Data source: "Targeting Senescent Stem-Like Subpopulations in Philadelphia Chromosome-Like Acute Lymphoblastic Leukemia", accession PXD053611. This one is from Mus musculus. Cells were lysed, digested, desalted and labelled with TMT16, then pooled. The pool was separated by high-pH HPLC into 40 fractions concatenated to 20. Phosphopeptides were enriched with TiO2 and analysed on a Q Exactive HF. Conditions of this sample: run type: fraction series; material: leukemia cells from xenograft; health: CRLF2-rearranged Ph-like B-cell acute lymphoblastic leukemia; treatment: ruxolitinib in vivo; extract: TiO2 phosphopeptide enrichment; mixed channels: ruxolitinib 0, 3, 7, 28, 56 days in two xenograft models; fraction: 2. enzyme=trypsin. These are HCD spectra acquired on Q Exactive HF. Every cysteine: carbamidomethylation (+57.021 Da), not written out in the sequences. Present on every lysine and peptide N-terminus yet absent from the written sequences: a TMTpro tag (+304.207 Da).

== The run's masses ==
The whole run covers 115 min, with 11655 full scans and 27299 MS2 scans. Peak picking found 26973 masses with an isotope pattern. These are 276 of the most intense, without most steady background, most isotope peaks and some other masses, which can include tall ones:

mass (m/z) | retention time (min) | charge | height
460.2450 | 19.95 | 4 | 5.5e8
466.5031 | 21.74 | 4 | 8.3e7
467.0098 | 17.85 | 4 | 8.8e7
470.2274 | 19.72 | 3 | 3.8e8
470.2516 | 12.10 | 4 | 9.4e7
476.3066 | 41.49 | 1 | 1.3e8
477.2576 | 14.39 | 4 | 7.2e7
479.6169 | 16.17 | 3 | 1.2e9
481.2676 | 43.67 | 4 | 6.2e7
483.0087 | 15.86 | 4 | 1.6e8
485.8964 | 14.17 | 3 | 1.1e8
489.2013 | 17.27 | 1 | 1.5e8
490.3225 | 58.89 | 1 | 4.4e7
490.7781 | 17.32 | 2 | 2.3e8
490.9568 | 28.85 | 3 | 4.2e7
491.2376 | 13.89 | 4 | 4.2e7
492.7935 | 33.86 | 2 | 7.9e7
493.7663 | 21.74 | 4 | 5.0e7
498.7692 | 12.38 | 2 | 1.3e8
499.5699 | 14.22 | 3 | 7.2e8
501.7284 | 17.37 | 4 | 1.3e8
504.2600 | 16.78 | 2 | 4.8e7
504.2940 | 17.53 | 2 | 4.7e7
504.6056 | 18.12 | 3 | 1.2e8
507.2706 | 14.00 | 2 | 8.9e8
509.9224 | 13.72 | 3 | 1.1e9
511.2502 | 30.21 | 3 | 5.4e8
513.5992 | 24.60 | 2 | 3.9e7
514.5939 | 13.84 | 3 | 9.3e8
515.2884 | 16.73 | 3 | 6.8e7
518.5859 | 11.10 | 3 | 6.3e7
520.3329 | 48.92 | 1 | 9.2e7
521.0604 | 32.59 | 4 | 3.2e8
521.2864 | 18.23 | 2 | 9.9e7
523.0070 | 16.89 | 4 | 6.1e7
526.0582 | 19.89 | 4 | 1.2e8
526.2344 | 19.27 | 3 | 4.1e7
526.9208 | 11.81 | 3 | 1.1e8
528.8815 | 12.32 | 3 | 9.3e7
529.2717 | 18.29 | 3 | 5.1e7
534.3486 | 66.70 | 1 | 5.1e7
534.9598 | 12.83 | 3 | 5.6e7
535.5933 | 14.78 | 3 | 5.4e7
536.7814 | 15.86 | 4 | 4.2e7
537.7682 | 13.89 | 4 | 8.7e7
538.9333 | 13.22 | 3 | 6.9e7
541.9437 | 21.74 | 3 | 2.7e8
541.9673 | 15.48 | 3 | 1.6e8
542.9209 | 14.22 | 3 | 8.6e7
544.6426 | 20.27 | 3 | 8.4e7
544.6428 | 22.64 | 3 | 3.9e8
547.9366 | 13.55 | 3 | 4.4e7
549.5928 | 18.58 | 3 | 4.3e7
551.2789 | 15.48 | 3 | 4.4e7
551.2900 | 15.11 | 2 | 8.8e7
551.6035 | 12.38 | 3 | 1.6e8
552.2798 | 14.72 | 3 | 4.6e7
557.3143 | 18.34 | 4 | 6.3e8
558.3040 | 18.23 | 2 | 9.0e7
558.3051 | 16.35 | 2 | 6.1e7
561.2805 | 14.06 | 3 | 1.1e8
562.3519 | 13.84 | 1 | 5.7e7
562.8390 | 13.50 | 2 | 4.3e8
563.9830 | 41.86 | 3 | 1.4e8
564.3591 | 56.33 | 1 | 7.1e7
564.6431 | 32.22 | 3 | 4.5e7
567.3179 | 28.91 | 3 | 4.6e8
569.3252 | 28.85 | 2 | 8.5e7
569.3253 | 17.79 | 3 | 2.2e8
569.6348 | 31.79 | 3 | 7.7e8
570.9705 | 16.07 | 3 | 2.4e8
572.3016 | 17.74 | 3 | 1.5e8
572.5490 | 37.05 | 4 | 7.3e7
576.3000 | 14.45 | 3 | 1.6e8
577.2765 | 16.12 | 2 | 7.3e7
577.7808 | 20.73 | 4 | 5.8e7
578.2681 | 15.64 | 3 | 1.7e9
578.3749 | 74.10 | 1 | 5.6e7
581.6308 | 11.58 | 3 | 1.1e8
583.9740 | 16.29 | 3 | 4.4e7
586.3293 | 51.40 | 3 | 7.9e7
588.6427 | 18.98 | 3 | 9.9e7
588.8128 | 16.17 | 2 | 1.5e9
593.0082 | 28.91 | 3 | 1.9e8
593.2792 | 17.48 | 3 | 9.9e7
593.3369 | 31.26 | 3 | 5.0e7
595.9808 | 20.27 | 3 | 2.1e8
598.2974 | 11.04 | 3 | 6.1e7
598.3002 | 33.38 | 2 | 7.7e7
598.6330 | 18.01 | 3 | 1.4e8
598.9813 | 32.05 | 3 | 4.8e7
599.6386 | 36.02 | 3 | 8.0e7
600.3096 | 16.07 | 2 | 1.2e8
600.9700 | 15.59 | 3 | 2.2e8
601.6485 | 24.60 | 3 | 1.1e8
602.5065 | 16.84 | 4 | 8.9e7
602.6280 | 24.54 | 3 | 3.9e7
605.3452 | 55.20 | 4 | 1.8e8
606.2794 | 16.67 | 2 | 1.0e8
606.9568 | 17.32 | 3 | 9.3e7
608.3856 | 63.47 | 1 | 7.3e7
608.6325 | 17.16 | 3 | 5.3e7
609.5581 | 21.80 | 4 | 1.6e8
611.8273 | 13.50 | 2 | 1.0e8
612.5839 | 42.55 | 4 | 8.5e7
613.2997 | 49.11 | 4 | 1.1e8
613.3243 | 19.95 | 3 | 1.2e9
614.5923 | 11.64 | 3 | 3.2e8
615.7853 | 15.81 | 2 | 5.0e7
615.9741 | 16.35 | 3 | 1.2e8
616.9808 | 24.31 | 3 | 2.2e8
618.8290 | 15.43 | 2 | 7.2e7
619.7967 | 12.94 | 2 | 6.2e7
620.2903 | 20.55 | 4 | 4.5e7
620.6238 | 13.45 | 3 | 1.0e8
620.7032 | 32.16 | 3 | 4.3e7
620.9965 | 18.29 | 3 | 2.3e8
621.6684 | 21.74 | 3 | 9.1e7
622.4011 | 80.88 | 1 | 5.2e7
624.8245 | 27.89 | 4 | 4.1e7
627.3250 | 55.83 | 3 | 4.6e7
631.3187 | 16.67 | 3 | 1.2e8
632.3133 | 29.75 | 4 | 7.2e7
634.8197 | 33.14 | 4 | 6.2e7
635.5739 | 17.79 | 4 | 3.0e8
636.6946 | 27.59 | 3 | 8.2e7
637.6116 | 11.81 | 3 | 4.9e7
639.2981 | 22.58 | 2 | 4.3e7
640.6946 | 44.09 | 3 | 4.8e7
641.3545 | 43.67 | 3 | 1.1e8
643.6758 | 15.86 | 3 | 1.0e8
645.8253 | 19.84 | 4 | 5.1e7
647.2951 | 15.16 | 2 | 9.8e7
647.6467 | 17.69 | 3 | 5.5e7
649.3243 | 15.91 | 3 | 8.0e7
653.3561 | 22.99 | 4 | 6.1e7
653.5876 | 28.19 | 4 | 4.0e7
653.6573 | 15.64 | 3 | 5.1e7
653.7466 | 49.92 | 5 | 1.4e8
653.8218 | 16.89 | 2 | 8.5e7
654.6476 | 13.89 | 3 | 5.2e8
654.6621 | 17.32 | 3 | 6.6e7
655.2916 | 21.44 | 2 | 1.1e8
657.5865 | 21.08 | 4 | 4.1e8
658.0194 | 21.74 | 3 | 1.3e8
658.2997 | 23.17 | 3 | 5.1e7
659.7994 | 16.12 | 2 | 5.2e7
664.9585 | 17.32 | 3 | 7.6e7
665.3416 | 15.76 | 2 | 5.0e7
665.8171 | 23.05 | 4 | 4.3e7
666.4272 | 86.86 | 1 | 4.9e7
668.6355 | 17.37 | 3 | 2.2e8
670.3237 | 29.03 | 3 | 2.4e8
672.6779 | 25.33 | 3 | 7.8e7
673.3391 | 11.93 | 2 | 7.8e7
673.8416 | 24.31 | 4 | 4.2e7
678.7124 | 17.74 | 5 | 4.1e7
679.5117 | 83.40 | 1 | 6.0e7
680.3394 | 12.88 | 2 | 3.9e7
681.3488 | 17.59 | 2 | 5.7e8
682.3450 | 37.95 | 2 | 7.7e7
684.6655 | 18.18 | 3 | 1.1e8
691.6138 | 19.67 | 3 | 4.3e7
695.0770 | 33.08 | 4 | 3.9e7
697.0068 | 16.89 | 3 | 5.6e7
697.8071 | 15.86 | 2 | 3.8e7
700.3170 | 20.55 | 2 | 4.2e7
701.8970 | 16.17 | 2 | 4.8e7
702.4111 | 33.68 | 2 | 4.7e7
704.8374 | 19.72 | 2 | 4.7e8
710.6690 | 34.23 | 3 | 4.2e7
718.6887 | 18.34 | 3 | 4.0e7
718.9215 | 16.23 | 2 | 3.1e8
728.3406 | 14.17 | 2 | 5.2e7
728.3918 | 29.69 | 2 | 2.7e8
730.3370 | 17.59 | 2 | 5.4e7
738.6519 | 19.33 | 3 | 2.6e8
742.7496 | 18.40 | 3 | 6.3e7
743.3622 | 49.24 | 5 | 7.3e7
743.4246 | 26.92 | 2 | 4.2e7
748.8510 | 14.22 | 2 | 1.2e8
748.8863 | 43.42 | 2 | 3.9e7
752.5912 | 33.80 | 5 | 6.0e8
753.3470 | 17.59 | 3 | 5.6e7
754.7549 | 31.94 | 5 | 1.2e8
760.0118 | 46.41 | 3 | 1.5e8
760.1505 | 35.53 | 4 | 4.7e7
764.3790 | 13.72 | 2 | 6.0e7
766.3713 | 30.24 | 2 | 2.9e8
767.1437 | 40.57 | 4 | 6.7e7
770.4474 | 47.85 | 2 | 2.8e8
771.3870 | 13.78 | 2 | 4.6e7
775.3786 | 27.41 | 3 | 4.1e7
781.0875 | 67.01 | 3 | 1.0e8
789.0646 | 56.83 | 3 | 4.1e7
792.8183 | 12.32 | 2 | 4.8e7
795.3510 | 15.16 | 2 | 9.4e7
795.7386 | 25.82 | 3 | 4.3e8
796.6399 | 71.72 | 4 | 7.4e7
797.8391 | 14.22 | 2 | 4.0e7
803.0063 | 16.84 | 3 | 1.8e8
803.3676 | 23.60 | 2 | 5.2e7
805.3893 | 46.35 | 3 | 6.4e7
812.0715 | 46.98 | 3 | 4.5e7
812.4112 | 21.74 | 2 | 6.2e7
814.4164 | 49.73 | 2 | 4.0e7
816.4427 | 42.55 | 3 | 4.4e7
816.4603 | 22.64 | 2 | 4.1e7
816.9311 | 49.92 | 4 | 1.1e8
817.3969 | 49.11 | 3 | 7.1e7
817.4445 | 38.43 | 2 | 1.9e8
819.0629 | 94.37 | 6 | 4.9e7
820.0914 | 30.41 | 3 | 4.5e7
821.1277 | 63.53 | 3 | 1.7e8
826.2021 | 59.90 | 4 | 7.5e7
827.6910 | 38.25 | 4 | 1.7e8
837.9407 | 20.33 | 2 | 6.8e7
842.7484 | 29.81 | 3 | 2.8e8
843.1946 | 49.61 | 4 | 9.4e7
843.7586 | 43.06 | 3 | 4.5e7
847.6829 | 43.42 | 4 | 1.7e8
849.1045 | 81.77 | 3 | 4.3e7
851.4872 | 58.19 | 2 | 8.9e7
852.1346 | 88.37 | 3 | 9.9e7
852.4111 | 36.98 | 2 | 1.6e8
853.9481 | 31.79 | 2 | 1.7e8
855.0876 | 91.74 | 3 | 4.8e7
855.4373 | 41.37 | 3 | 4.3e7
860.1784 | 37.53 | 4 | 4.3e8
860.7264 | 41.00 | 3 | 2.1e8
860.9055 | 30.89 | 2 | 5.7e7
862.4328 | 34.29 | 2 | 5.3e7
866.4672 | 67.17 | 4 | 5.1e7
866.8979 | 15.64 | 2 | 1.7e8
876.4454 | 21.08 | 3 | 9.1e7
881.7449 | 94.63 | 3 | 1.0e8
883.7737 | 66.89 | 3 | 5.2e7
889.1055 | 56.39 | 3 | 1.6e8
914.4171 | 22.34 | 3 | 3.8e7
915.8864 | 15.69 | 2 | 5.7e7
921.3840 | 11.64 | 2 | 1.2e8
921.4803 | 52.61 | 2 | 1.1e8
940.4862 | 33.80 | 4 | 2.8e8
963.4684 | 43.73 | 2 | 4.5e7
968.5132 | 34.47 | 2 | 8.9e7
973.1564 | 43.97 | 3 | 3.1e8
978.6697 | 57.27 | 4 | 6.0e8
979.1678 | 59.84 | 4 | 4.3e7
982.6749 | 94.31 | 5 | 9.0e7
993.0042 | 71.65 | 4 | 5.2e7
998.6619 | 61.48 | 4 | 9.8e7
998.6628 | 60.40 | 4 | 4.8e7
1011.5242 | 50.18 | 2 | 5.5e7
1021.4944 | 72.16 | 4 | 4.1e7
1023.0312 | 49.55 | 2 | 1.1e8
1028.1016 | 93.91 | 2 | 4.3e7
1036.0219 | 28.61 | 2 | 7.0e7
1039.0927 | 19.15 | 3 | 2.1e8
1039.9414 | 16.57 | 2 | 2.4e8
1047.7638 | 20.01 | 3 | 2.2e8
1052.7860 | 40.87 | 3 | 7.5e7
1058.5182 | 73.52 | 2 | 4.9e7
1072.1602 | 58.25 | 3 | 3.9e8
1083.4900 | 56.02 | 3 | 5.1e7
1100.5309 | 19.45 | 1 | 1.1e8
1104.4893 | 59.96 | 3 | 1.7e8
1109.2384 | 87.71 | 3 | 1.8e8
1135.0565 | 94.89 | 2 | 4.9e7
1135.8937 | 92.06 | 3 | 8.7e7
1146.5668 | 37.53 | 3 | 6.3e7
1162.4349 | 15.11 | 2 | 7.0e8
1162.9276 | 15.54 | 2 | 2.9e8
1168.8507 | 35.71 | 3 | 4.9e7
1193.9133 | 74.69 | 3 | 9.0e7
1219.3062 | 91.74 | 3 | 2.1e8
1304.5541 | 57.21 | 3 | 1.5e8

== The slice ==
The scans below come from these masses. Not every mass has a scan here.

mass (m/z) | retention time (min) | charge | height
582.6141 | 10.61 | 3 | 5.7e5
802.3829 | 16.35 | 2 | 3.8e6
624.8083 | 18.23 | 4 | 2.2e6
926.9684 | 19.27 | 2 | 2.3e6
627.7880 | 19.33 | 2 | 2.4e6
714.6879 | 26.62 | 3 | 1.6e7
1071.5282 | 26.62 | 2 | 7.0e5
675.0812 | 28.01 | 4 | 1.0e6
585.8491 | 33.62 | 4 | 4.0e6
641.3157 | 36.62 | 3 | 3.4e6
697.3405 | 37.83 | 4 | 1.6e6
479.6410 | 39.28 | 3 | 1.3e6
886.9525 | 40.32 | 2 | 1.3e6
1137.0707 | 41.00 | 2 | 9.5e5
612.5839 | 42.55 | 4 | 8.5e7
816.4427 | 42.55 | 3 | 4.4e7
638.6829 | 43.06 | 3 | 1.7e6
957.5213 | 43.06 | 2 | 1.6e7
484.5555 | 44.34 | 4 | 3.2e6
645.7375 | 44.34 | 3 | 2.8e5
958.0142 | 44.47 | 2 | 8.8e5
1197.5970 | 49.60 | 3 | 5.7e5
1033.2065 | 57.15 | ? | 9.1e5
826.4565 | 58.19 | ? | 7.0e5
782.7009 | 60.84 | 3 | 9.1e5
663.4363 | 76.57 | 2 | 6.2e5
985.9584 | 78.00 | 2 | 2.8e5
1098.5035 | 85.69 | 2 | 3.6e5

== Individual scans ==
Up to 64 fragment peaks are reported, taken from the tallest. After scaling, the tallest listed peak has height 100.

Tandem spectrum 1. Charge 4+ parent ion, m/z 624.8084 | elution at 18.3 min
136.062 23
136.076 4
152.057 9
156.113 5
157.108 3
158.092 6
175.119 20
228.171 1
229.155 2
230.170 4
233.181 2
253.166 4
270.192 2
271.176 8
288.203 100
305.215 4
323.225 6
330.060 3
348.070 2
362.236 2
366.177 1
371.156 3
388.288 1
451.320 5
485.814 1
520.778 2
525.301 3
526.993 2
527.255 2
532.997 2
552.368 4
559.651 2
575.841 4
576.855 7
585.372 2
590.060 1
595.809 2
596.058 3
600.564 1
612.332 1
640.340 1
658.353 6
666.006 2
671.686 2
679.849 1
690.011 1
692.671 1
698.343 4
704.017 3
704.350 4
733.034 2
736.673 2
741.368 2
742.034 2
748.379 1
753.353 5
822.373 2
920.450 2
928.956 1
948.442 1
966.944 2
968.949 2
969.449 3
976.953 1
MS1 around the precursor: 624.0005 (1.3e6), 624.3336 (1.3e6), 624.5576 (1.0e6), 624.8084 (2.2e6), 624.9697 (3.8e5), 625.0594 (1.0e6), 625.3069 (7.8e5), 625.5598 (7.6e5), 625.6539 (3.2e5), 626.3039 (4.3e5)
Hits: {"GYSSNYRRS[Phospho]PERPTGDLR selected as M+1": "60%", "GYSS[Phospho]NYRRSPERPTGDLR selected as M+1": "20%", "GYSSNY[Phospho]RRSPERPTGDLR selected as M+1": "5%"}
The site of the modification is ambiguous.
Assigned peaks (top candidate): 136.076: Y immonium; 157.108: y1-H2O; 158.092: y1-NH3; 175.119: y1; 270.192: y2-H2O; 271.176: y2-NH3; 288.203: y2; 305.215: intact tag; 362.236: b1; 371.156: int(PTGD); 520.778: y9++; 525.301: b2; 612.332: b3; 640.340: y6-H2O; 658.353: y6; 736.673: b16+++; 976.953: y16-H2O++

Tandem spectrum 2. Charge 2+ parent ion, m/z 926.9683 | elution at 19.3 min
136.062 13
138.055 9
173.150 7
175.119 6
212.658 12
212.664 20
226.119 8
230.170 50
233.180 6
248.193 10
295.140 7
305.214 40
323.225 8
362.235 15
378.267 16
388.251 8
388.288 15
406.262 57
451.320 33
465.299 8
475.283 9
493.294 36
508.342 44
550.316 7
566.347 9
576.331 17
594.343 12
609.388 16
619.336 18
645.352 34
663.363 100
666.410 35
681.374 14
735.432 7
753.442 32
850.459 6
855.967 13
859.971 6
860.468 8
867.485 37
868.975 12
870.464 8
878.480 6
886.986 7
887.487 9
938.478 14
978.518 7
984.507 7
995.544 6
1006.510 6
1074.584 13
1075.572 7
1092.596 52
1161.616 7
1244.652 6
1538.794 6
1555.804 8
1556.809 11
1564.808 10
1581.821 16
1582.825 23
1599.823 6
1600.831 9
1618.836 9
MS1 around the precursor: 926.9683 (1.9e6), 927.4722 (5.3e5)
Hits: {"TSTS[Phospho]PQNSGTGK": "99%"}
Assigned peaks: 226.119: int(PQ); 305.214: intact tag; 378.267: a1; 406.262: b1; 451.320: y1; 465.299: a2; 475.283: b2-H2O; 493.294: b2; 508.342: y2; 566.347: a3; 576.331: b3-H2O; 594.343: b3; 609.388: y3; 663.363: b4-H3PO4; 666.410: y4; 735.432: y5-H2O; 753.442: y5; 850.459: y6-NH3; 867.485: y6; 978.518: y7-NH3; 995.544: y7; 1074.584: y8-H2O; 1075.572: y8-NH3; 1092.596: y8; 1161.616: y9-H3PO4

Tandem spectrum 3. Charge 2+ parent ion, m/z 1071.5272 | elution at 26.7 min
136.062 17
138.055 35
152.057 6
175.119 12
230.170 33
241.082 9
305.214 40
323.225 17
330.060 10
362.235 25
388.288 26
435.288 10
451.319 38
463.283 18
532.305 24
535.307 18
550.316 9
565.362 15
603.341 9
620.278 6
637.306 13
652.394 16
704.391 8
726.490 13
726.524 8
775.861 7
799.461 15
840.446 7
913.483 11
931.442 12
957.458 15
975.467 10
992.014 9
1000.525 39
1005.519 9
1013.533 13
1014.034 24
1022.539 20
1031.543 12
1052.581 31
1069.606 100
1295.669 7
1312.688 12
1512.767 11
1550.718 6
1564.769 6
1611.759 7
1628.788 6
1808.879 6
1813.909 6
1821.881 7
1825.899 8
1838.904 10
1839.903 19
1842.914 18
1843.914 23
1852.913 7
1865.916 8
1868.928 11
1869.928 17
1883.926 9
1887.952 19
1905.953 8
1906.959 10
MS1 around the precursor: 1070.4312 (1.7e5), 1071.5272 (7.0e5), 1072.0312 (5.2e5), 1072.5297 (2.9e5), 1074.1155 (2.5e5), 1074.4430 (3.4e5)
Hits: {"GTS[Phospho]AEQDNRFSNK": "99%"}
Assigned peaks: 305.214: intact tag; 362.235: b1; 435.288: a2; 451.319: y1; 463.283: b2; 532.305: b3-H3PO4; 535.307: y6++; 565.362: y2; 603.341: b4-H3PO4; 652.394: y3; 799.461: y4; 975.467: b7-H3PO4; 1022.539: precursor-H3PO4++; 1052.581: y6-NH3; 1069.606: y6; 1295.669: y8-NH3; 1312.688: y8; 1512.767: y10

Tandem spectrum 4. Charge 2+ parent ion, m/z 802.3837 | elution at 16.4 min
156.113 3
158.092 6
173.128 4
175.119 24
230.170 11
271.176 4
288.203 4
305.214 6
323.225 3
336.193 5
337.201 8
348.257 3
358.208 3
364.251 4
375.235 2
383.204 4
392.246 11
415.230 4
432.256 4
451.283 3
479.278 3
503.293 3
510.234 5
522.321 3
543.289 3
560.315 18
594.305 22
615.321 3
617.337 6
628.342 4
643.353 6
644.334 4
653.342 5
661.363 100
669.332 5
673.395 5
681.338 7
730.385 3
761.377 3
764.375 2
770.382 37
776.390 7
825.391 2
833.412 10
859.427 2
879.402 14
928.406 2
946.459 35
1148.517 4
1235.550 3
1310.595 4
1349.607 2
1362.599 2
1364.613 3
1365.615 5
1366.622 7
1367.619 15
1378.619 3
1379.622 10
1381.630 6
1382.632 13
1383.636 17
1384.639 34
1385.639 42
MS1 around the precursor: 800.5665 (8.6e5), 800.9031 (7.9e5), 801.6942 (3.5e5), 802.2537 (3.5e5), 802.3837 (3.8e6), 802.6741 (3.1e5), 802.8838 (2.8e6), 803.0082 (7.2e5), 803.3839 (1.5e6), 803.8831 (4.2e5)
Hits: {"SSDSM[Oxidation]DTGAGSIR": "99%"}
Assigned peaks: 158.092: y1-NH3; 175.119: y1; 271.176: y2-NH3; 288.203: y2; 305.214: intact tag; 358.208: y3-NH3; 364.251: a1; 375.235: y3; 392.246: b1; 415.230: y4-NH3; 432.256: y4; 451.283: a2; 479.278: b2; 503.293: y5; 543.289: y6-NH3; 560.315: y6; 594.305: b3; 643.353: y7-H2O; 644.334: y7-NH3; 653.342: a4; 661.363: y7; 681.338: b4; 764.375: b5-CH4SO; 770.382: precursor-CH4SO++; 776.390: y8; 859.427: y9-CH4SO; 879.402: b6-CH4SO; 946.459: y10-CH4SO; 1148.517: y12-CH4SO

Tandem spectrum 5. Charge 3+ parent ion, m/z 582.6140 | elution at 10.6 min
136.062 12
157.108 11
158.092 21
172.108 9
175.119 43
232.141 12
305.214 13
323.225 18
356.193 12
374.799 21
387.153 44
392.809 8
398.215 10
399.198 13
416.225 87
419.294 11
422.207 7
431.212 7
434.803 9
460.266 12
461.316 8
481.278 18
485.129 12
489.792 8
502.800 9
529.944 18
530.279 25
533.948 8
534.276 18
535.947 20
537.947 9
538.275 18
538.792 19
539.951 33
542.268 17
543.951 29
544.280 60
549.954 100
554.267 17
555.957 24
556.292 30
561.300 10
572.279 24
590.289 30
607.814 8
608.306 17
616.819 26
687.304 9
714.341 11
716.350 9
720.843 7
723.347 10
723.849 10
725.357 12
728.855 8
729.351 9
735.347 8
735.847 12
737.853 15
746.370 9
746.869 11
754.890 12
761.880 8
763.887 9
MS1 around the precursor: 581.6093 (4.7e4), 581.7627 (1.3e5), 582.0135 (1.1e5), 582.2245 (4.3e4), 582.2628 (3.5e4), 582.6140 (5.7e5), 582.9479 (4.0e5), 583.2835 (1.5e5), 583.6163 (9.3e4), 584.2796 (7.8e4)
Hits: {"RQSERDSS[Phospho]PSGR": "98%"}
Assigned peaks: 157.108: y1-H2O; 158.092: y1-NH3; 175.119: y1; 232.141: y2; 305.214: intact tag; 398.215: y4-H2O; 399.198: y4-NH3; 416.225: y4; 422.207: y8-H3PO4++; 461.316: b1; 481.278: b5++; 530.279: b6-NH3++; 538.792: b6++; 549.954: precursor-H3PO4+++; 572.279: y6-H3PO4; 616.819: b8-H3PO4++; 687.304: y7-H3PO4

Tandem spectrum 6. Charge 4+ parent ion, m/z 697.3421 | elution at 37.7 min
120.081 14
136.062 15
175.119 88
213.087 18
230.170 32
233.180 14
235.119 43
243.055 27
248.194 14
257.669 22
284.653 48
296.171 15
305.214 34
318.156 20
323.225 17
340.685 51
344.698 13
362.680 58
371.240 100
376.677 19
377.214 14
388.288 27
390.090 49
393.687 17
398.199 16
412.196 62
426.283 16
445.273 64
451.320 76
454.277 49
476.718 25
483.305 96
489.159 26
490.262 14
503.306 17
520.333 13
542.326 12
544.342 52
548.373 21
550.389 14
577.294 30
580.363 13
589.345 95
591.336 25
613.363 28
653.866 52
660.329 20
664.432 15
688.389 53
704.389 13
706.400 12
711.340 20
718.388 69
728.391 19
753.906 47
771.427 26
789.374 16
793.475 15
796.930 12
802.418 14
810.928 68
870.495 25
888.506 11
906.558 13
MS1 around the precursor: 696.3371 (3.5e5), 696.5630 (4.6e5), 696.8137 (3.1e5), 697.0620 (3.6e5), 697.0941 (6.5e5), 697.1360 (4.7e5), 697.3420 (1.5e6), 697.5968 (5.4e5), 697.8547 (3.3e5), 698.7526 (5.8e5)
Hits: {"KNNPDEEANVVT[Phospho]PHT[Phospho]PVR selected as M+1": "85%", "KNNPDEEAN[Deamidated]VVT[Phospho]PHT[Phospho]PVR": "5%"}
Either deamidation, or the instrument picked a heavier isotope.
Assigned peaks (top candidate): 175.119: y1; 296.171: y5-H3PO4++; 305.214: intact tag; 344.698: y6-H3PO4++; 371.240: y3; 393.687: y6++; 426.283: b2++; 454.277: y4-H3PO4; 483.305: b3++; 589.345: b5++; 591.336: y5-H3PO4; 653.866: b6++; 688.389: y6-H3PO4; 718.388: b7++; 753.906: b8++; 802.418: b9-NH3++; 810.928: b9++

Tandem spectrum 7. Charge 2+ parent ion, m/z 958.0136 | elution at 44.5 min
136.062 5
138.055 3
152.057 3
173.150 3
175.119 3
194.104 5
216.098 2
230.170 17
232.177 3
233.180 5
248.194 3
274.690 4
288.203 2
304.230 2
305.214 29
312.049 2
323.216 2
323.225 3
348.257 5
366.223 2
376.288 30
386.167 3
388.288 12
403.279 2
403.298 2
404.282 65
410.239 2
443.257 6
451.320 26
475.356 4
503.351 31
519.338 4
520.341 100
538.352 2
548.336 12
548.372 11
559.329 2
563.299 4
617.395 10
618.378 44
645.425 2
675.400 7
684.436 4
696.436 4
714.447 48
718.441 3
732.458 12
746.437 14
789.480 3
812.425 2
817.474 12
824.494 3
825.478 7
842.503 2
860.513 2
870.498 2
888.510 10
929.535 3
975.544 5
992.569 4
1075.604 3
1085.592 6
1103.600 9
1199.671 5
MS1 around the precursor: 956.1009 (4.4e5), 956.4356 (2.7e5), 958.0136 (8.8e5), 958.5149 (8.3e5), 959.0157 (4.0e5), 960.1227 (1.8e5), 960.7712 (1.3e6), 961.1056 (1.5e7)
Hits: {"VVN[Deamidated]GAAAS[Phospho]QPPSK": "60%", "anything else": "40%"}
Assigned peaks: 305.214: intact tag; 376.288: a1; 404.282: b1; 451.320: y1; 475.356: a2; 503.351: b2; 520.341: y2-H2O; 538.352: y2; 617.395: y3-H2O; 618.378: b3; 675.400: b4; 714.447: y4-H2O; 718.441: a5; 732.458: y4; 746.437: b5; 789.480: a6; 817.474: b6; 842.503: y5-H2O; 860.513: y5; 870.498: b7-H2O; 888.510: b7; 929.535: y6-H3PO4; 1085.592: b9-H3PO4; 1199.671: y10-H3PO4

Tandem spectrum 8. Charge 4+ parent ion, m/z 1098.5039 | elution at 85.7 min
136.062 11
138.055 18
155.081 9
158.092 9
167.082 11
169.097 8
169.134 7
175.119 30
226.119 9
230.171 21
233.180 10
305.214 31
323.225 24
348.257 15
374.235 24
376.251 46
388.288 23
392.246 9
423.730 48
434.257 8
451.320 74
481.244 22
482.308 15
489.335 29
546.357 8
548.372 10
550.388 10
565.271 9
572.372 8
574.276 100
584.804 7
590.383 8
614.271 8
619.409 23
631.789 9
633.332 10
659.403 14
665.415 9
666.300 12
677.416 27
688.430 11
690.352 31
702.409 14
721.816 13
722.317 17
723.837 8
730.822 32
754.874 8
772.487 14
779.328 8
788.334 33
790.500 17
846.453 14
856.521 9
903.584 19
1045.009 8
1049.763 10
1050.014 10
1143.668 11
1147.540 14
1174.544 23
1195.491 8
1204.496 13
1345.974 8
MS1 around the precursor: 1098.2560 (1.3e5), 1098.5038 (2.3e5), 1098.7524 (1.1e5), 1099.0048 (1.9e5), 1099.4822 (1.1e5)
Hits: {"AITSLLGGGS[Phospho]PKNNTAADTEDEES[Phospho]DGEDRGGGTSGVR selected as M+2": "80%", "anything else": "20%"}
Assigned peaks: 158.092: y1-NH3; 175.119: y1; 305.214: intact tag; 348.257: a1; 376.251: b1; 423.730: y9++; 481.244: y10++; 489.335: b2; 565.271: y12-H2O++; 572.372: b3-H2O; 574.276: y12++; 590.383: b3; 631.789: y13++; 633.332: y7; 659.403: b4-H2O; 666.300: y14-H3PO4++; 677.416: b4; 690.352: y8; 730.822: y15-H3PO4++; 772.487: b5-H2O; 790.500: b5; 846.453: y9; 903.584: b6; 1143.668: b10-H3PO4; 1147.540: y12

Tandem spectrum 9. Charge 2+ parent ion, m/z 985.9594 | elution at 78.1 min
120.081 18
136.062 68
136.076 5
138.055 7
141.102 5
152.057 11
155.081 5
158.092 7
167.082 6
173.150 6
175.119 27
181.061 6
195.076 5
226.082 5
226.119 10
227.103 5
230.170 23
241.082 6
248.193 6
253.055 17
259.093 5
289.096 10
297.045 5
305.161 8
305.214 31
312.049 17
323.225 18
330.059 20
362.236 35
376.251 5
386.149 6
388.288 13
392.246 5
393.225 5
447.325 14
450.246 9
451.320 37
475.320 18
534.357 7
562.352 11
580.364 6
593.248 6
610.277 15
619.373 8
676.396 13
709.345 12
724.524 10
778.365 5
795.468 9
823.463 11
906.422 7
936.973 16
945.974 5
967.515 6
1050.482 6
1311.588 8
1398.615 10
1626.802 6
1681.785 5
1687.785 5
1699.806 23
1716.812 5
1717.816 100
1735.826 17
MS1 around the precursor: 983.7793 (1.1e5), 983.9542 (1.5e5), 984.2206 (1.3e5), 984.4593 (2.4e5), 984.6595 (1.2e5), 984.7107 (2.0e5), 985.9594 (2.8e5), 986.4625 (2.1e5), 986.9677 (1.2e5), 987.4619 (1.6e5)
Hits: {"GLSGGFGSQS[Phospho]VCGAFR": "99%"}
Assigned peaks: 120.081: F immonium; 158.092: y1-NH3; 175.119: y1; 289.096: int(CGA); 305.161: y2-NH3; 305.214: intact tag; 362.236: b1; 393.225: y3; 447.325: a2; 450.246: y4; 475.320: b2; 534.357: a3; 562.352: b3; 593.248: y5-NH3; 610.277: y5; 619.373: b4; 676.396: b5; 709.345: y6; 778.365: y7-H3PO4; 795.468: a6; 823.463: b6; 906.422: y8-H3PO4; 936.973: precursor-H3PO4++; 967.515: b8; 1050.482: y10-H3PO4; 1311.588: y13-H3PO4; 1398.615: y14-H3PO4

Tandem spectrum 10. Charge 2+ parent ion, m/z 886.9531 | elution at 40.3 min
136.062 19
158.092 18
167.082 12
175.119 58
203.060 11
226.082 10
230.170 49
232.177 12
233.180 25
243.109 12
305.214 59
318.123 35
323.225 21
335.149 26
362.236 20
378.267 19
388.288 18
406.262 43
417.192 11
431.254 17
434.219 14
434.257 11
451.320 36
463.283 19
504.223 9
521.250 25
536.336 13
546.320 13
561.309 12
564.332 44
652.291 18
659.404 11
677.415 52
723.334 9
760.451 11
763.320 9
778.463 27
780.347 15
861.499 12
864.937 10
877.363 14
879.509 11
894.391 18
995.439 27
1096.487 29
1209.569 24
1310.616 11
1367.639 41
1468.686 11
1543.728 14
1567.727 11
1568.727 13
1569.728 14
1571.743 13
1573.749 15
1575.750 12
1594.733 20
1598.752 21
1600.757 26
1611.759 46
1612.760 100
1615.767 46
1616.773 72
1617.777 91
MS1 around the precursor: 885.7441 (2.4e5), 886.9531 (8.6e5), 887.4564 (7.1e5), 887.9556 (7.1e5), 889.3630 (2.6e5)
Hits: {"TGTLTTNQMSVCR": "99%"}
Assigned peaks: 158.092: y1-NH3; 175.119: y1; 243.109: int(NQ); 305.214: intact tag; 318.123: y2-NH3; 335.149: y2; 378.267: a1; 406.262: b1; 417.192: y3-NH3; 434.219: y3; 463.283: b2; 504.223: y4-NH3; 521.250: y4; 536.336: a3; 546.320: b3-H2O; 564.332: b3; 652.291: y5; 659.404: b4-H2O; 677.415: b4; 760.451: b5-H2O; 763.320: y6-NH3; 778.463: b5; 780.347: y6; 861.499: b6-H2O; 877.363: y7-NH3; 879.509: b6; 894.391: y7; 995.439: y8; 1096.487: y9; 1209.569: y10; 1310.616: y11; 1367.639: y12

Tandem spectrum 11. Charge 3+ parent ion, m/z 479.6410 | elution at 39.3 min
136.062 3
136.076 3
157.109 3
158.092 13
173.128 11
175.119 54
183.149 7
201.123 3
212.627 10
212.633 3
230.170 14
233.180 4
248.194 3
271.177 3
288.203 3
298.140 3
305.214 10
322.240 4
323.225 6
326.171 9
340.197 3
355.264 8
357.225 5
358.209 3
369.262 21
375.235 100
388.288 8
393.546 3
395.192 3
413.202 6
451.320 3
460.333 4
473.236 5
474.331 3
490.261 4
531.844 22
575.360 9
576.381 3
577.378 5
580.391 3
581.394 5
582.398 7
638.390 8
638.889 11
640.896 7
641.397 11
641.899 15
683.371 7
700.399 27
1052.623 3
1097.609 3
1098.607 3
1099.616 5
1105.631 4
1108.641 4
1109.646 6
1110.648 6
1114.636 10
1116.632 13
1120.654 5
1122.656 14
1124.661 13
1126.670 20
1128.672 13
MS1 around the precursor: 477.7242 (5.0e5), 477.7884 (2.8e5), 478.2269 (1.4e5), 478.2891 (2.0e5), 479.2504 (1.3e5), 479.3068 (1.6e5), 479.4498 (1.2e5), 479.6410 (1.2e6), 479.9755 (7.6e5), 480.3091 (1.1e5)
Hits: {"KPIDSLR": "99%"}
Assigned peaks: 157.109: y1-H2O; 158.092: y1-NH3; 173.128: int(SL-CO); 175.119: y1; 201.123: int(SL); 271.177: y2-NH3; 288.203: y2; 305.214: intact tag; 326.171: int(PID); 357.225: y3-H2O; 358.209: y3-NH3; 369.262: b1++; 375.235: y3; 413.202: int(PIDS); 473.236: y4-NH3; 474.331: b3++; 490.261: y4; 531.844: b4++; 575.360: b5++; 683.371: y6-NH3; 700.399: y6

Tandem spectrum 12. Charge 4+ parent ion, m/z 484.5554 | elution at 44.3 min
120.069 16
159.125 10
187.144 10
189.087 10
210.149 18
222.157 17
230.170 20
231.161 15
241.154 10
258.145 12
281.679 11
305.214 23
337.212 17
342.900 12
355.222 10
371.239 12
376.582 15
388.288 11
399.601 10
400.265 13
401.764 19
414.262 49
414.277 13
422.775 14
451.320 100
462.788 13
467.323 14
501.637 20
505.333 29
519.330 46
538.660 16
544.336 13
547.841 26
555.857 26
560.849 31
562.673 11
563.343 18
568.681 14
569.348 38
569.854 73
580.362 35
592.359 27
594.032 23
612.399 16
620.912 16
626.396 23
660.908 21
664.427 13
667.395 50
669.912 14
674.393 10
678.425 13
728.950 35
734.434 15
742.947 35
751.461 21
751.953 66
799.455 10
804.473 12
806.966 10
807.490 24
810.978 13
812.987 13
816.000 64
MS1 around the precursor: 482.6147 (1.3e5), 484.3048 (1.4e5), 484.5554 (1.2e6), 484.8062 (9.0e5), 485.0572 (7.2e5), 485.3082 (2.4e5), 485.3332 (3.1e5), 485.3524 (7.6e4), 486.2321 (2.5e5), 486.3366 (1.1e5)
Hits: {"RLNRPLTLSEK": "98%"}
Assigned peaks: 231.161: b1++; 281.679: y2-H2O++; 305.214: intact tag; 414.262: b4-NH3++; 422.775: b4++; 451.320: y1; 462.788: b5-NH3++; 519.330: b6-NH3++; 569.854: b7-NH3++; 580.362: y2; 626.396: b8-NH3++; 667.395: y3; 669.912: b9-NH3++; 678.425: b9++; 728.950: y10-H2O++; 734.434: b10-NH3++; 742.947: b10++

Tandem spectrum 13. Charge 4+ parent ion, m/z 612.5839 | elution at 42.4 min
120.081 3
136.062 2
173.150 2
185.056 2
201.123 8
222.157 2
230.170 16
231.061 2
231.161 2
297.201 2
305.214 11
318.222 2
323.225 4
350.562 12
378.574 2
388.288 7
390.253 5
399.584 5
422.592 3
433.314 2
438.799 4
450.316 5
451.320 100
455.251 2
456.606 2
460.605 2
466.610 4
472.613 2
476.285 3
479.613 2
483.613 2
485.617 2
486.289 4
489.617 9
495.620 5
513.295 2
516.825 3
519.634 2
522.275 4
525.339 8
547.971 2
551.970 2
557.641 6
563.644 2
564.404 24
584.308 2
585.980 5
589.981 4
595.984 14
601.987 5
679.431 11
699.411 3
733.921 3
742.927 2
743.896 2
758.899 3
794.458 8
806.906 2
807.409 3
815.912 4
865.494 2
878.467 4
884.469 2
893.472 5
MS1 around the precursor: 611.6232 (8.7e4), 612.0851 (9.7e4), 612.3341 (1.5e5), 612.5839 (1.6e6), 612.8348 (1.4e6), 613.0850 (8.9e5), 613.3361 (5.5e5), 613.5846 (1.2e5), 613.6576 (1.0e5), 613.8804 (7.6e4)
Hits: {"RKSS[Phospho]FSNSADDIK": "60%", "RKS[Phospho]SFSNSADDIK": "35%"}
The site of the modification is ambiguous.
Assigned peaks (top candidate): 120.081: F immonium; 231.061: int(DD); 231.161: b1++; 305.214: intact tag; 438.799: b2-NH3++; 451.320: y1; 525.339: b4-H3PO4++; 564.404: y2; 679.431: y3; 699.411: b7-H3PO4++; 742.927: b8-H3PO4++; 794.458: y4; 865.494: y5; 893.472: b11-H3PO4++

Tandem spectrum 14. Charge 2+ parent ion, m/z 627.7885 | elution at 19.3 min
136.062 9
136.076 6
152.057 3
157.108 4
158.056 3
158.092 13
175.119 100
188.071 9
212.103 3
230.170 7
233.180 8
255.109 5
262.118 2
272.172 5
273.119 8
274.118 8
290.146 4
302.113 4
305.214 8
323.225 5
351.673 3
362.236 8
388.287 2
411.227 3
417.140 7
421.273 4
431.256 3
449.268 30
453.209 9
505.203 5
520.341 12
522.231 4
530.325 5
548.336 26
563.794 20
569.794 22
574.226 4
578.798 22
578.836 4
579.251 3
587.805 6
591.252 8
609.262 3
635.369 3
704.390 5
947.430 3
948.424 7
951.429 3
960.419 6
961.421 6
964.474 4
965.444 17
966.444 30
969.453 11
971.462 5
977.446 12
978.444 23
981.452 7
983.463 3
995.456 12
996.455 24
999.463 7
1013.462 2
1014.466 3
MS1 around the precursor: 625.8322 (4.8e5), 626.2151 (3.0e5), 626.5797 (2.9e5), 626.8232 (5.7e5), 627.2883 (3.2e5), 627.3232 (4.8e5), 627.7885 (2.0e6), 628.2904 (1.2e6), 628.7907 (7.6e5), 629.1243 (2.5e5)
Hits: {"GSVSS[Phospho]YDR": "99%"}
Assigned peaks: 136.076: Y immonium; 157.108: y1-H2O; 158.092: y1-NH3; 175.119: y1; 273.119: y2-NH3; 290.146: y2; 305.214: intact tag; 362.236: b1; 421.273: a2; 431.256: b2-H2O; 449.268: b2; 453.209: y3; 520.341: a3; 522.231: y4-H3PO4; 530.325: b3-H2O; 548.336: b3; 578.798: precursor-H3PO4++; 609.262: y5-H3PO4; 635.369: b4; 704.390: b5-H3PO4

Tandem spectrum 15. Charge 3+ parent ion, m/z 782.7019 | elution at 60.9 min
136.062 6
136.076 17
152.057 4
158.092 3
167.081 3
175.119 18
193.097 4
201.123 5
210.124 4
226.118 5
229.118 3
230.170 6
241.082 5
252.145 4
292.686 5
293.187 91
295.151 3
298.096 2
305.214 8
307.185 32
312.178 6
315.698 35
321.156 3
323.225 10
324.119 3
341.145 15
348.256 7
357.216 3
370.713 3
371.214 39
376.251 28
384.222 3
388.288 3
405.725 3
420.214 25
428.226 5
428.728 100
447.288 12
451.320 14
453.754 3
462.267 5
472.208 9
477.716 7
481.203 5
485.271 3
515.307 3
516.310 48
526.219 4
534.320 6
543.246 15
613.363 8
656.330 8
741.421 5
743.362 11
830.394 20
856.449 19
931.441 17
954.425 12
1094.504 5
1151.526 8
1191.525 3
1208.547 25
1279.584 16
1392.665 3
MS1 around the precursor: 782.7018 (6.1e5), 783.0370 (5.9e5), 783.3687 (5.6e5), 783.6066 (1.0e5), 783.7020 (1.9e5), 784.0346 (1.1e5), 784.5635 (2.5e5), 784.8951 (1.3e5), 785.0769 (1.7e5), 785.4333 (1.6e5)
Hits: {"AAS[Phospho]PQDLAGGYTSSLACHR": "99%"}
Assigned peaks: 136.076: Y immonium; 158.092: y1-NH3; 175.119: y1; 201.123: int(SL); 226.118: int(PQ); 229.118: int(DL); 295.151: y2-NH3; 298.096: int(CH); 305.214: intact tag; 312.178: y2; 341.145: int(PQD); 348.256: a1; 376.251: b1; 447.288: b2; 472.208: y3; 516.310: b3-H3PO4; 526.219: y4-NH3; 543.246: y4; 613.363: b4-H3PO4; 656.330: y5; 741.421: b5-H3PO4; 743.362: y6; 830.394: y7; 856.449: b6-H3PO4; 931.441: y8; 954.425: b6; 1094.504: y9; 1151.526: y10; 1191.525: y11-NH3; 1208.547: y11; 1279.584: y12; 1392.665: y13

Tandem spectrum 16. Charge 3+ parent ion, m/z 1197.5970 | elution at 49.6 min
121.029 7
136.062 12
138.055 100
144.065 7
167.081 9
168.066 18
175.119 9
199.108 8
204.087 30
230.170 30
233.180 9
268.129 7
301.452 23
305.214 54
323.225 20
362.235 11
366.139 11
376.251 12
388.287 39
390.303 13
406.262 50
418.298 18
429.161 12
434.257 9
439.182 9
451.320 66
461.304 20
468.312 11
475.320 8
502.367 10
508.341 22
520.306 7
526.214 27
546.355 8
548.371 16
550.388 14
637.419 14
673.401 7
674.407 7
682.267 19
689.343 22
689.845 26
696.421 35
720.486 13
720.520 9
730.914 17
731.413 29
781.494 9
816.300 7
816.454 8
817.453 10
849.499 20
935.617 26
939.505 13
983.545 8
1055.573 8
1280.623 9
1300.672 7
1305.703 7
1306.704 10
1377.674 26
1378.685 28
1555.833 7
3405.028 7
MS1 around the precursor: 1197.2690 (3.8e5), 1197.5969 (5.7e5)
Hits: {"TPKPPTDDPTS[Phospho]PTSTPPEDQDSTGK selected as M+2": "50%", "TPKPPTDDPTSPTST[Phospho]PPEDQDSTGK selected as M+2": "15%", "TPKPPTDDPT[Phospho]SPTSTPPEDQDSTGK selected as M+2": "10%", "TPKPPTDDPTSPTS[Phospho]TPPEDQDSTGK selected as M+2": "5%", "anything else": "20%"}
The site of the modification is ambiguous.
Assigned peaks (top candidate): 305.214: intact tag; 406.262: b1; 429.161: int(PTDD); 439.182: int(PPED); 451.320: y1; 468.312: b3++; 475.320: a2; 508.341: y2; 526.214: int(PPTDD); 673.401: b7++; 682.267: int(PPEDQD); 689.343: y10++; 689.845: y10++ M+1; 696.421: y4; 730.914: b8++; 731.413: b8++ M+1; 935.617: b3; 939.505: y6; 1280.623: y9; 1377.674: y10; 1378.685: y10 M+1

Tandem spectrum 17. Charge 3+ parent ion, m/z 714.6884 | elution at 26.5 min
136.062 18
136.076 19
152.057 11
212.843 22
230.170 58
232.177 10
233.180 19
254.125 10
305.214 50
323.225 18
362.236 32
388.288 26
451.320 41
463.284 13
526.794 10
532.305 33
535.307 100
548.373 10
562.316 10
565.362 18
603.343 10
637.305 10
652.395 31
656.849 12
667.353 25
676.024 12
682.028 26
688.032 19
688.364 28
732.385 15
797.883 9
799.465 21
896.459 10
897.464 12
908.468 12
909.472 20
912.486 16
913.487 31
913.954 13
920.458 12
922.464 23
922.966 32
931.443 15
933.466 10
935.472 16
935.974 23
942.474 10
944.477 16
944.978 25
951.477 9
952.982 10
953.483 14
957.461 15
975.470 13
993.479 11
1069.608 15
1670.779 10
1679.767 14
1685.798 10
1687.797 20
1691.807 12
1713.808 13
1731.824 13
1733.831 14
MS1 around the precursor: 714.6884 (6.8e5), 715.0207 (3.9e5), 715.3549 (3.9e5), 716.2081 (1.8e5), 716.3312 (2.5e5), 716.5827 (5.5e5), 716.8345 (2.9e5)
The same neutral mass as scan 3, in a different charge state and at about the same time. Shared peaks include scan 3's b1, b2, y1, y2, y3, y4, y6 and y6++.
Hits: {"GTS[Phospho]AEQDNRFSNK": "98%"}
Assigned peaks: 305.214: intact tag; 362.236: b1; 451.320: y1; 463.284: b2; 526.794: y6-NH3++; 532.305: b3-H3PO4; 535.307: y6++; 565.362: y2; 603.343: b4-H3PO4; 652.395: y3; 656.849: y8++; 682.028: precursor-H3PO4+++; 732.385: b5-H3PO4; 799.465: y4; 975.470: b7-H3PO4; 1069.608: y6; 1679.767: y11

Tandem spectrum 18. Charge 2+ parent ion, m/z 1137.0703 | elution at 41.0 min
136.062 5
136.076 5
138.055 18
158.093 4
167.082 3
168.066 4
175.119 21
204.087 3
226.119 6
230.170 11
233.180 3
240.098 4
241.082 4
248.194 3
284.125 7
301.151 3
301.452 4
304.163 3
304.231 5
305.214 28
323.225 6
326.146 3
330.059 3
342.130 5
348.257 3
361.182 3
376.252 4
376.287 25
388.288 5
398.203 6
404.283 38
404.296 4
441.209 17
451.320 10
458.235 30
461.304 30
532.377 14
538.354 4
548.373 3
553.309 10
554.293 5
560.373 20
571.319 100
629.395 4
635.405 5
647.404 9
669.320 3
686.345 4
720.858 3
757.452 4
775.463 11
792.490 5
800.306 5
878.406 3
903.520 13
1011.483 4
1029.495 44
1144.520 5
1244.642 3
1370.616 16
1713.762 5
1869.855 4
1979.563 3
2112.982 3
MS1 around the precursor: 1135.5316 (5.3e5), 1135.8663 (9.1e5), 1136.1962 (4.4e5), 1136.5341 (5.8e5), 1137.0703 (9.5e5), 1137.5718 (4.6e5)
Hits: {"VGVSQQPEDSQQDLPGER": "99%"}
Assigned peaks: 158.093: y1-NH3; 175.119: y1; 226.119: int(QP); 284.125: int(PGE); 304.163: y2; 305.214: intact tag; 342.130: int(PED); 361.182: y3; 376.287: a1; 404.283: b1; 441.209: y4-NH3; 458.235: y4; 461.304: b2; 532.377: a3; 553.309: y5-H2O; 554.293: y5-NH3; 560.373: b3; 571.319: y5; 629.395: b4-H2O; 647.404: b4; 669.320: y6-NH3; 686.345: y6; 757.452: b5-H2O; 775.463: b5; 903.520: b6; 1011.483: y9-H2O; 1029.495: y9; 1144.520: y10; 1244.642: b9; 1370.616: y12; 1713.762: y15; 1869.855: y17

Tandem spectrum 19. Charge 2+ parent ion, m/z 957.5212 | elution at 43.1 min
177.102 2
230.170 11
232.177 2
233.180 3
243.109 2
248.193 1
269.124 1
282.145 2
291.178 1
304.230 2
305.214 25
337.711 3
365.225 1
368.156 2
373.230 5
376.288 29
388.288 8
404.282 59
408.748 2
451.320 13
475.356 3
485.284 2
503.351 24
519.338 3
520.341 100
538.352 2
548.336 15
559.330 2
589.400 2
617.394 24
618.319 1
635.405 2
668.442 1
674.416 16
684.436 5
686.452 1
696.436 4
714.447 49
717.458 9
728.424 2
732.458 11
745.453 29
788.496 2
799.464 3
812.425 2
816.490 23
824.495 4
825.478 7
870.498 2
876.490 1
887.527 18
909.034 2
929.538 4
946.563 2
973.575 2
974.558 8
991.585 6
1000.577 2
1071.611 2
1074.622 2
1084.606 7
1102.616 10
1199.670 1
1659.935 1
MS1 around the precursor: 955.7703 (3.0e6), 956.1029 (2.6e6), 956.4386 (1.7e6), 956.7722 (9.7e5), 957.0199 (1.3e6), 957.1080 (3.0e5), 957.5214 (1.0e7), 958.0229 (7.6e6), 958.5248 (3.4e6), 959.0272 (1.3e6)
Hits: {"VVNGAAASQPPS[Phospho]K": "99%"}
Assigned peaks: 243.109: int(NGA); 305.214: intact tag; 376.288: a1; 404.282: b1; 451.320: y1; 475.356: a2; 503.351: b2; 520.341: y2-H3PO4; 589.400: a3; 617.394: b3; 618.319: y2; 674.416: b4; 714.447: y4-H3PO4; 717.458: a5; 728.424: b5-NH3; 745.453: b5; 788.496: a6; 799.464: b6-NH3; 812.425: y4; 816.490: b6; 870.498: b7-NH3; 887.527: b7; 929.538: y6-H3PO4; 946.563: a8; 974.558: b8; 1000.577: y7-H3PO4; 1071.611: y8-H3PO4; 1074.622: a9; 1084.606: b9-H2O; 1102.616: b9; 1199.670: b10

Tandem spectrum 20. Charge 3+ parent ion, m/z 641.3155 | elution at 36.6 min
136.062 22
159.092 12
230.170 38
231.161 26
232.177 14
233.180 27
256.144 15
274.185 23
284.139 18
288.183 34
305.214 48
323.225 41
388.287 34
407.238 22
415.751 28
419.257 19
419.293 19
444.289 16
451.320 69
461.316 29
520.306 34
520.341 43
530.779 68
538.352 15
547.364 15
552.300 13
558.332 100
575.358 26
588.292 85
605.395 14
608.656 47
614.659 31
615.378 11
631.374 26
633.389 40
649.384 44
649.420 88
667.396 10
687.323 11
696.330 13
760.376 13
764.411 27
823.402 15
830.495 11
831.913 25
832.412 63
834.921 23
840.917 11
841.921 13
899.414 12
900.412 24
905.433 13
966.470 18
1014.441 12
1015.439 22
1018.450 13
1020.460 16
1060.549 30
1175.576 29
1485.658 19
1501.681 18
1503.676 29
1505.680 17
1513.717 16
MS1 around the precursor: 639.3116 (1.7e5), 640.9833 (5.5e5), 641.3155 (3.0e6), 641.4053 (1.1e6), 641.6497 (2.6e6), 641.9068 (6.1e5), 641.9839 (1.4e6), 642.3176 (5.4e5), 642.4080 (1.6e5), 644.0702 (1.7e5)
Hits: {"RNPWSDDES[Phospho]K": "99%"}
Assigned peaks: 159.092: W immonium; 231.161: b1++; 256.144: int(PW-CO); 284.139: int(PW); 288.183: b2++; 305.214: intact tag; 451.320: y1; 461.316: b1; 520.341: y2-H3PO4; 530.779: b6++; 547.364: a2; 558.332: b2-NH3; 575.358: b2; 588.292: b7++; 608.656: precursor-H3PO4+++; 649.384: y3-H3PO4; 687.323: b9-H3PO4++; 764.411: y4-H3PO4; 966.470: y6-H3PO4; 1060.549: b6; 1175.576: b7

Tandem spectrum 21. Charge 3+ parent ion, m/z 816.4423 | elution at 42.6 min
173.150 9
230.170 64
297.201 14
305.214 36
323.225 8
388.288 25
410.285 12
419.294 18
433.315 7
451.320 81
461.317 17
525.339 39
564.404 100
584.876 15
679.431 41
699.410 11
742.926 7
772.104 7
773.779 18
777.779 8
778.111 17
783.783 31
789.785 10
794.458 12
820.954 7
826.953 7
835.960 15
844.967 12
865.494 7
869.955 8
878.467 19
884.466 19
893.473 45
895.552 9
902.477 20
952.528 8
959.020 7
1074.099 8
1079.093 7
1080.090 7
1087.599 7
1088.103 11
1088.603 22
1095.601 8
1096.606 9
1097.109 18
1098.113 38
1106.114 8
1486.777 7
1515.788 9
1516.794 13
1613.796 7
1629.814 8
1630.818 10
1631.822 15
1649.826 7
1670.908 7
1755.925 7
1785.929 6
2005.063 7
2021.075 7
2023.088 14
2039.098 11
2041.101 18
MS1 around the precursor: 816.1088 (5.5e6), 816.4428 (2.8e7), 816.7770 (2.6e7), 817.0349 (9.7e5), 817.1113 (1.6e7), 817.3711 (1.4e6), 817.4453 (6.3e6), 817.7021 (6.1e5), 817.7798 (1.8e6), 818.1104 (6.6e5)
Hits: {"RKSS[Phospho]FSNSADDIK": "80%", "RKS[Phospho]SFSNSADDIK": "15%"}
The site of the modification is ambiguous.
Assigned peaks (top candidate): 305.214: intact tag; 451.320: y1; 461.317: b1; 525.339: b4-H3PO4++; 564.404: y2; 679.431: y3; 699.410: b7-H3PO4++; 742.926: b8-H3PO4++; 783.783: precursor-H3PO4+++; 794.458: y4; 835.960: b10-H3PO4++; 865.494: y5; 893.473: b11-H3PO4++; 952.528: y6; 1670.908: b10-H3PO4; 1785.929: b11-H3PO4

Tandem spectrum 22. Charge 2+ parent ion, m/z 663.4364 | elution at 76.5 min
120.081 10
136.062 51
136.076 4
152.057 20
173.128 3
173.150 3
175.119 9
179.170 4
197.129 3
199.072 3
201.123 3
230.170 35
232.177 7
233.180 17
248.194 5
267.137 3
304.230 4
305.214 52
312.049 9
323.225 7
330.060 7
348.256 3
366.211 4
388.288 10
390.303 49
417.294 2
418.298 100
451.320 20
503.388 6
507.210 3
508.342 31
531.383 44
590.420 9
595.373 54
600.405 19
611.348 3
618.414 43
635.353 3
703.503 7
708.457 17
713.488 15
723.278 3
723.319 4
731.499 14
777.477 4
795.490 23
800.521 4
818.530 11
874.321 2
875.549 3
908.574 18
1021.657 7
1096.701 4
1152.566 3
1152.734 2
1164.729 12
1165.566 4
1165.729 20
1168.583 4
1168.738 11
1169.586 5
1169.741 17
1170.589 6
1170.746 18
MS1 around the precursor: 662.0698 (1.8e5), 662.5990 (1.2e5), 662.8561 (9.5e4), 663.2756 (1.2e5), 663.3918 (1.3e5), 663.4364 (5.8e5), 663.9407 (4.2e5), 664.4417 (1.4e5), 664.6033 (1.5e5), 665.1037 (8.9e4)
Hits: {"LLSLSGK": "50%", "anything else": "50%"}
Assigned peaks: 173.128: int(LS-CO); 201.123: int(LS); 305.214: intact tag; 390.303: a1; 418.298: b1; 451.320: y1; 503.388: a2; 508.342: y2; 531.383: b2; 590.420: a3; 595.373: y3; 600.405: b3-H2O; 618.414: b3; 703.503: a4; 708.457: y4; 713.488: b4-H2O; 731.499: b4; 777.477: y5-H2O; 795.490: y5; 800.521: b5-H2O; 818.530: b5; 875.549: b6; 908.574: y6

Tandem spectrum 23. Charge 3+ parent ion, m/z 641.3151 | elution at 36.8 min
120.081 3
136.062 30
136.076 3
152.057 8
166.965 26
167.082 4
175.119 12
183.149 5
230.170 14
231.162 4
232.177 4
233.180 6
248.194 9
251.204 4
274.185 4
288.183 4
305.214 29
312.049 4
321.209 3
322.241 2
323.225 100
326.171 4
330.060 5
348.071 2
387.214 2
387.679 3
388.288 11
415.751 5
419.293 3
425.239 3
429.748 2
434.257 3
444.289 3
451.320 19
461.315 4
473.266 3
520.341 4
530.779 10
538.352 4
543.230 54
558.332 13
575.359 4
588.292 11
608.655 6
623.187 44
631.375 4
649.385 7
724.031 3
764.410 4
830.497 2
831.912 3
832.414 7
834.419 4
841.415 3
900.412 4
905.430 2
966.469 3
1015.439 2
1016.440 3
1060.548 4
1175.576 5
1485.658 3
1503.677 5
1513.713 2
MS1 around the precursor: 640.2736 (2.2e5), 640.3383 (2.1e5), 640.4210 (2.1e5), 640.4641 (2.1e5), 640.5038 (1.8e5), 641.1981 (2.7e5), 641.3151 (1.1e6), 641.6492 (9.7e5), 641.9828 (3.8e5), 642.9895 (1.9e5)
Same precursor as scan 20 and at about the same time. Recurring here: scan 20's b1++, b2, b2++, b6, b6++, b7, b7++ and y1.
Hits: {"RNPWSDDES[Phospho]K": "99%"}
Assigned peaks: 231.162: b1++; 288.183: b2++; 305.214: intact tag; 429.748: b4++; 451.320: y1; 461.315: b1; 473.266: b5++; 520.341: y2-H3PO4; 530.779: b6++; 558.332: b2-NH3; 575.359: b2; 588.292: b7++; 608.655: precursor-H3PO4+++; 649.385: y3-H3PO4; 764.410: y4-H3PO4; 966.469: y6-H3PO4; 1060.548: b6; 1175.576: b7

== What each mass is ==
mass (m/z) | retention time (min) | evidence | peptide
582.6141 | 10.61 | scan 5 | RQSERDSS[Phospho]PSGR
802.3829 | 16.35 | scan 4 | SSDSM[Oxidation]DTGAGSIR
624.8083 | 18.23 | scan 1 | GYSSNYRRS[Phospho]PERPTGDLR selected as M+1 (site uncertain)
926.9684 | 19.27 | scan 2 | TSTS[Phospho]PQNSGTGK
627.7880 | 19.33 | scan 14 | GSVSS[Phospho]YDR
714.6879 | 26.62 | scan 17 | GTS[Phospho]AEQDNRFSNK
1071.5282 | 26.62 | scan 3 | GTS[Phospho]AEQDNRFSNK
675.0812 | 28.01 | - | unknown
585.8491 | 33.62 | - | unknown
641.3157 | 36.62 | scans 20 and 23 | RNPWSDDES[Phospho]K
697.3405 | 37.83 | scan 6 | KNNPDEEANVVT[Phospho]PHT[Phospho]PVR selected as M+1
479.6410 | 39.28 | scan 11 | KPIDSLR
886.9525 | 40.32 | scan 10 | TGTLTTNQMSVCR
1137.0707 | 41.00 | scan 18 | VGVSQQPEDSQQDLPGER
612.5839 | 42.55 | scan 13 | RKSS[Phospho]FSNSADDIK (site uncertain)
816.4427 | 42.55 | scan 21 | RKSS[Phospho]FSNSADDIK (site uncertain)
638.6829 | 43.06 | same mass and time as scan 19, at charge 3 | VVNGAAASQPPS[Phospho]K
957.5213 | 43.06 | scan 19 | VVNGAAASQPPS[Phospho]K
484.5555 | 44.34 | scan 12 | RLNRPLTLSEK
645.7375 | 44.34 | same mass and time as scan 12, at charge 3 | RLNRPLTLSEK
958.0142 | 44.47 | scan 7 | VVN[Deamidated]GAAAS[Phospho]QPPSK (uncertain)
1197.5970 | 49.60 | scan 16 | TPKPPTDDPTS[Phospho]PTSTPPEDQDSTGK selected as M+2 (site uncertain)
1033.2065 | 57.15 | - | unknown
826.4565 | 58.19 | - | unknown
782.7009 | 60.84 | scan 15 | AAS[Phospho]PQDLAGGYTSSLACHR
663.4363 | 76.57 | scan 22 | LLSLSGK (only a guess)
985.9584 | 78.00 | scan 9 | GLSGGFGSQS[Phospho]VCGAFR
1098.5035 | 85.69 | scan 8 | AITSLLGGGS[Phospho]PKNNTAADTEDEES[Phospho]DGEDRGGGTSGVR selected as M+2 (uncertain)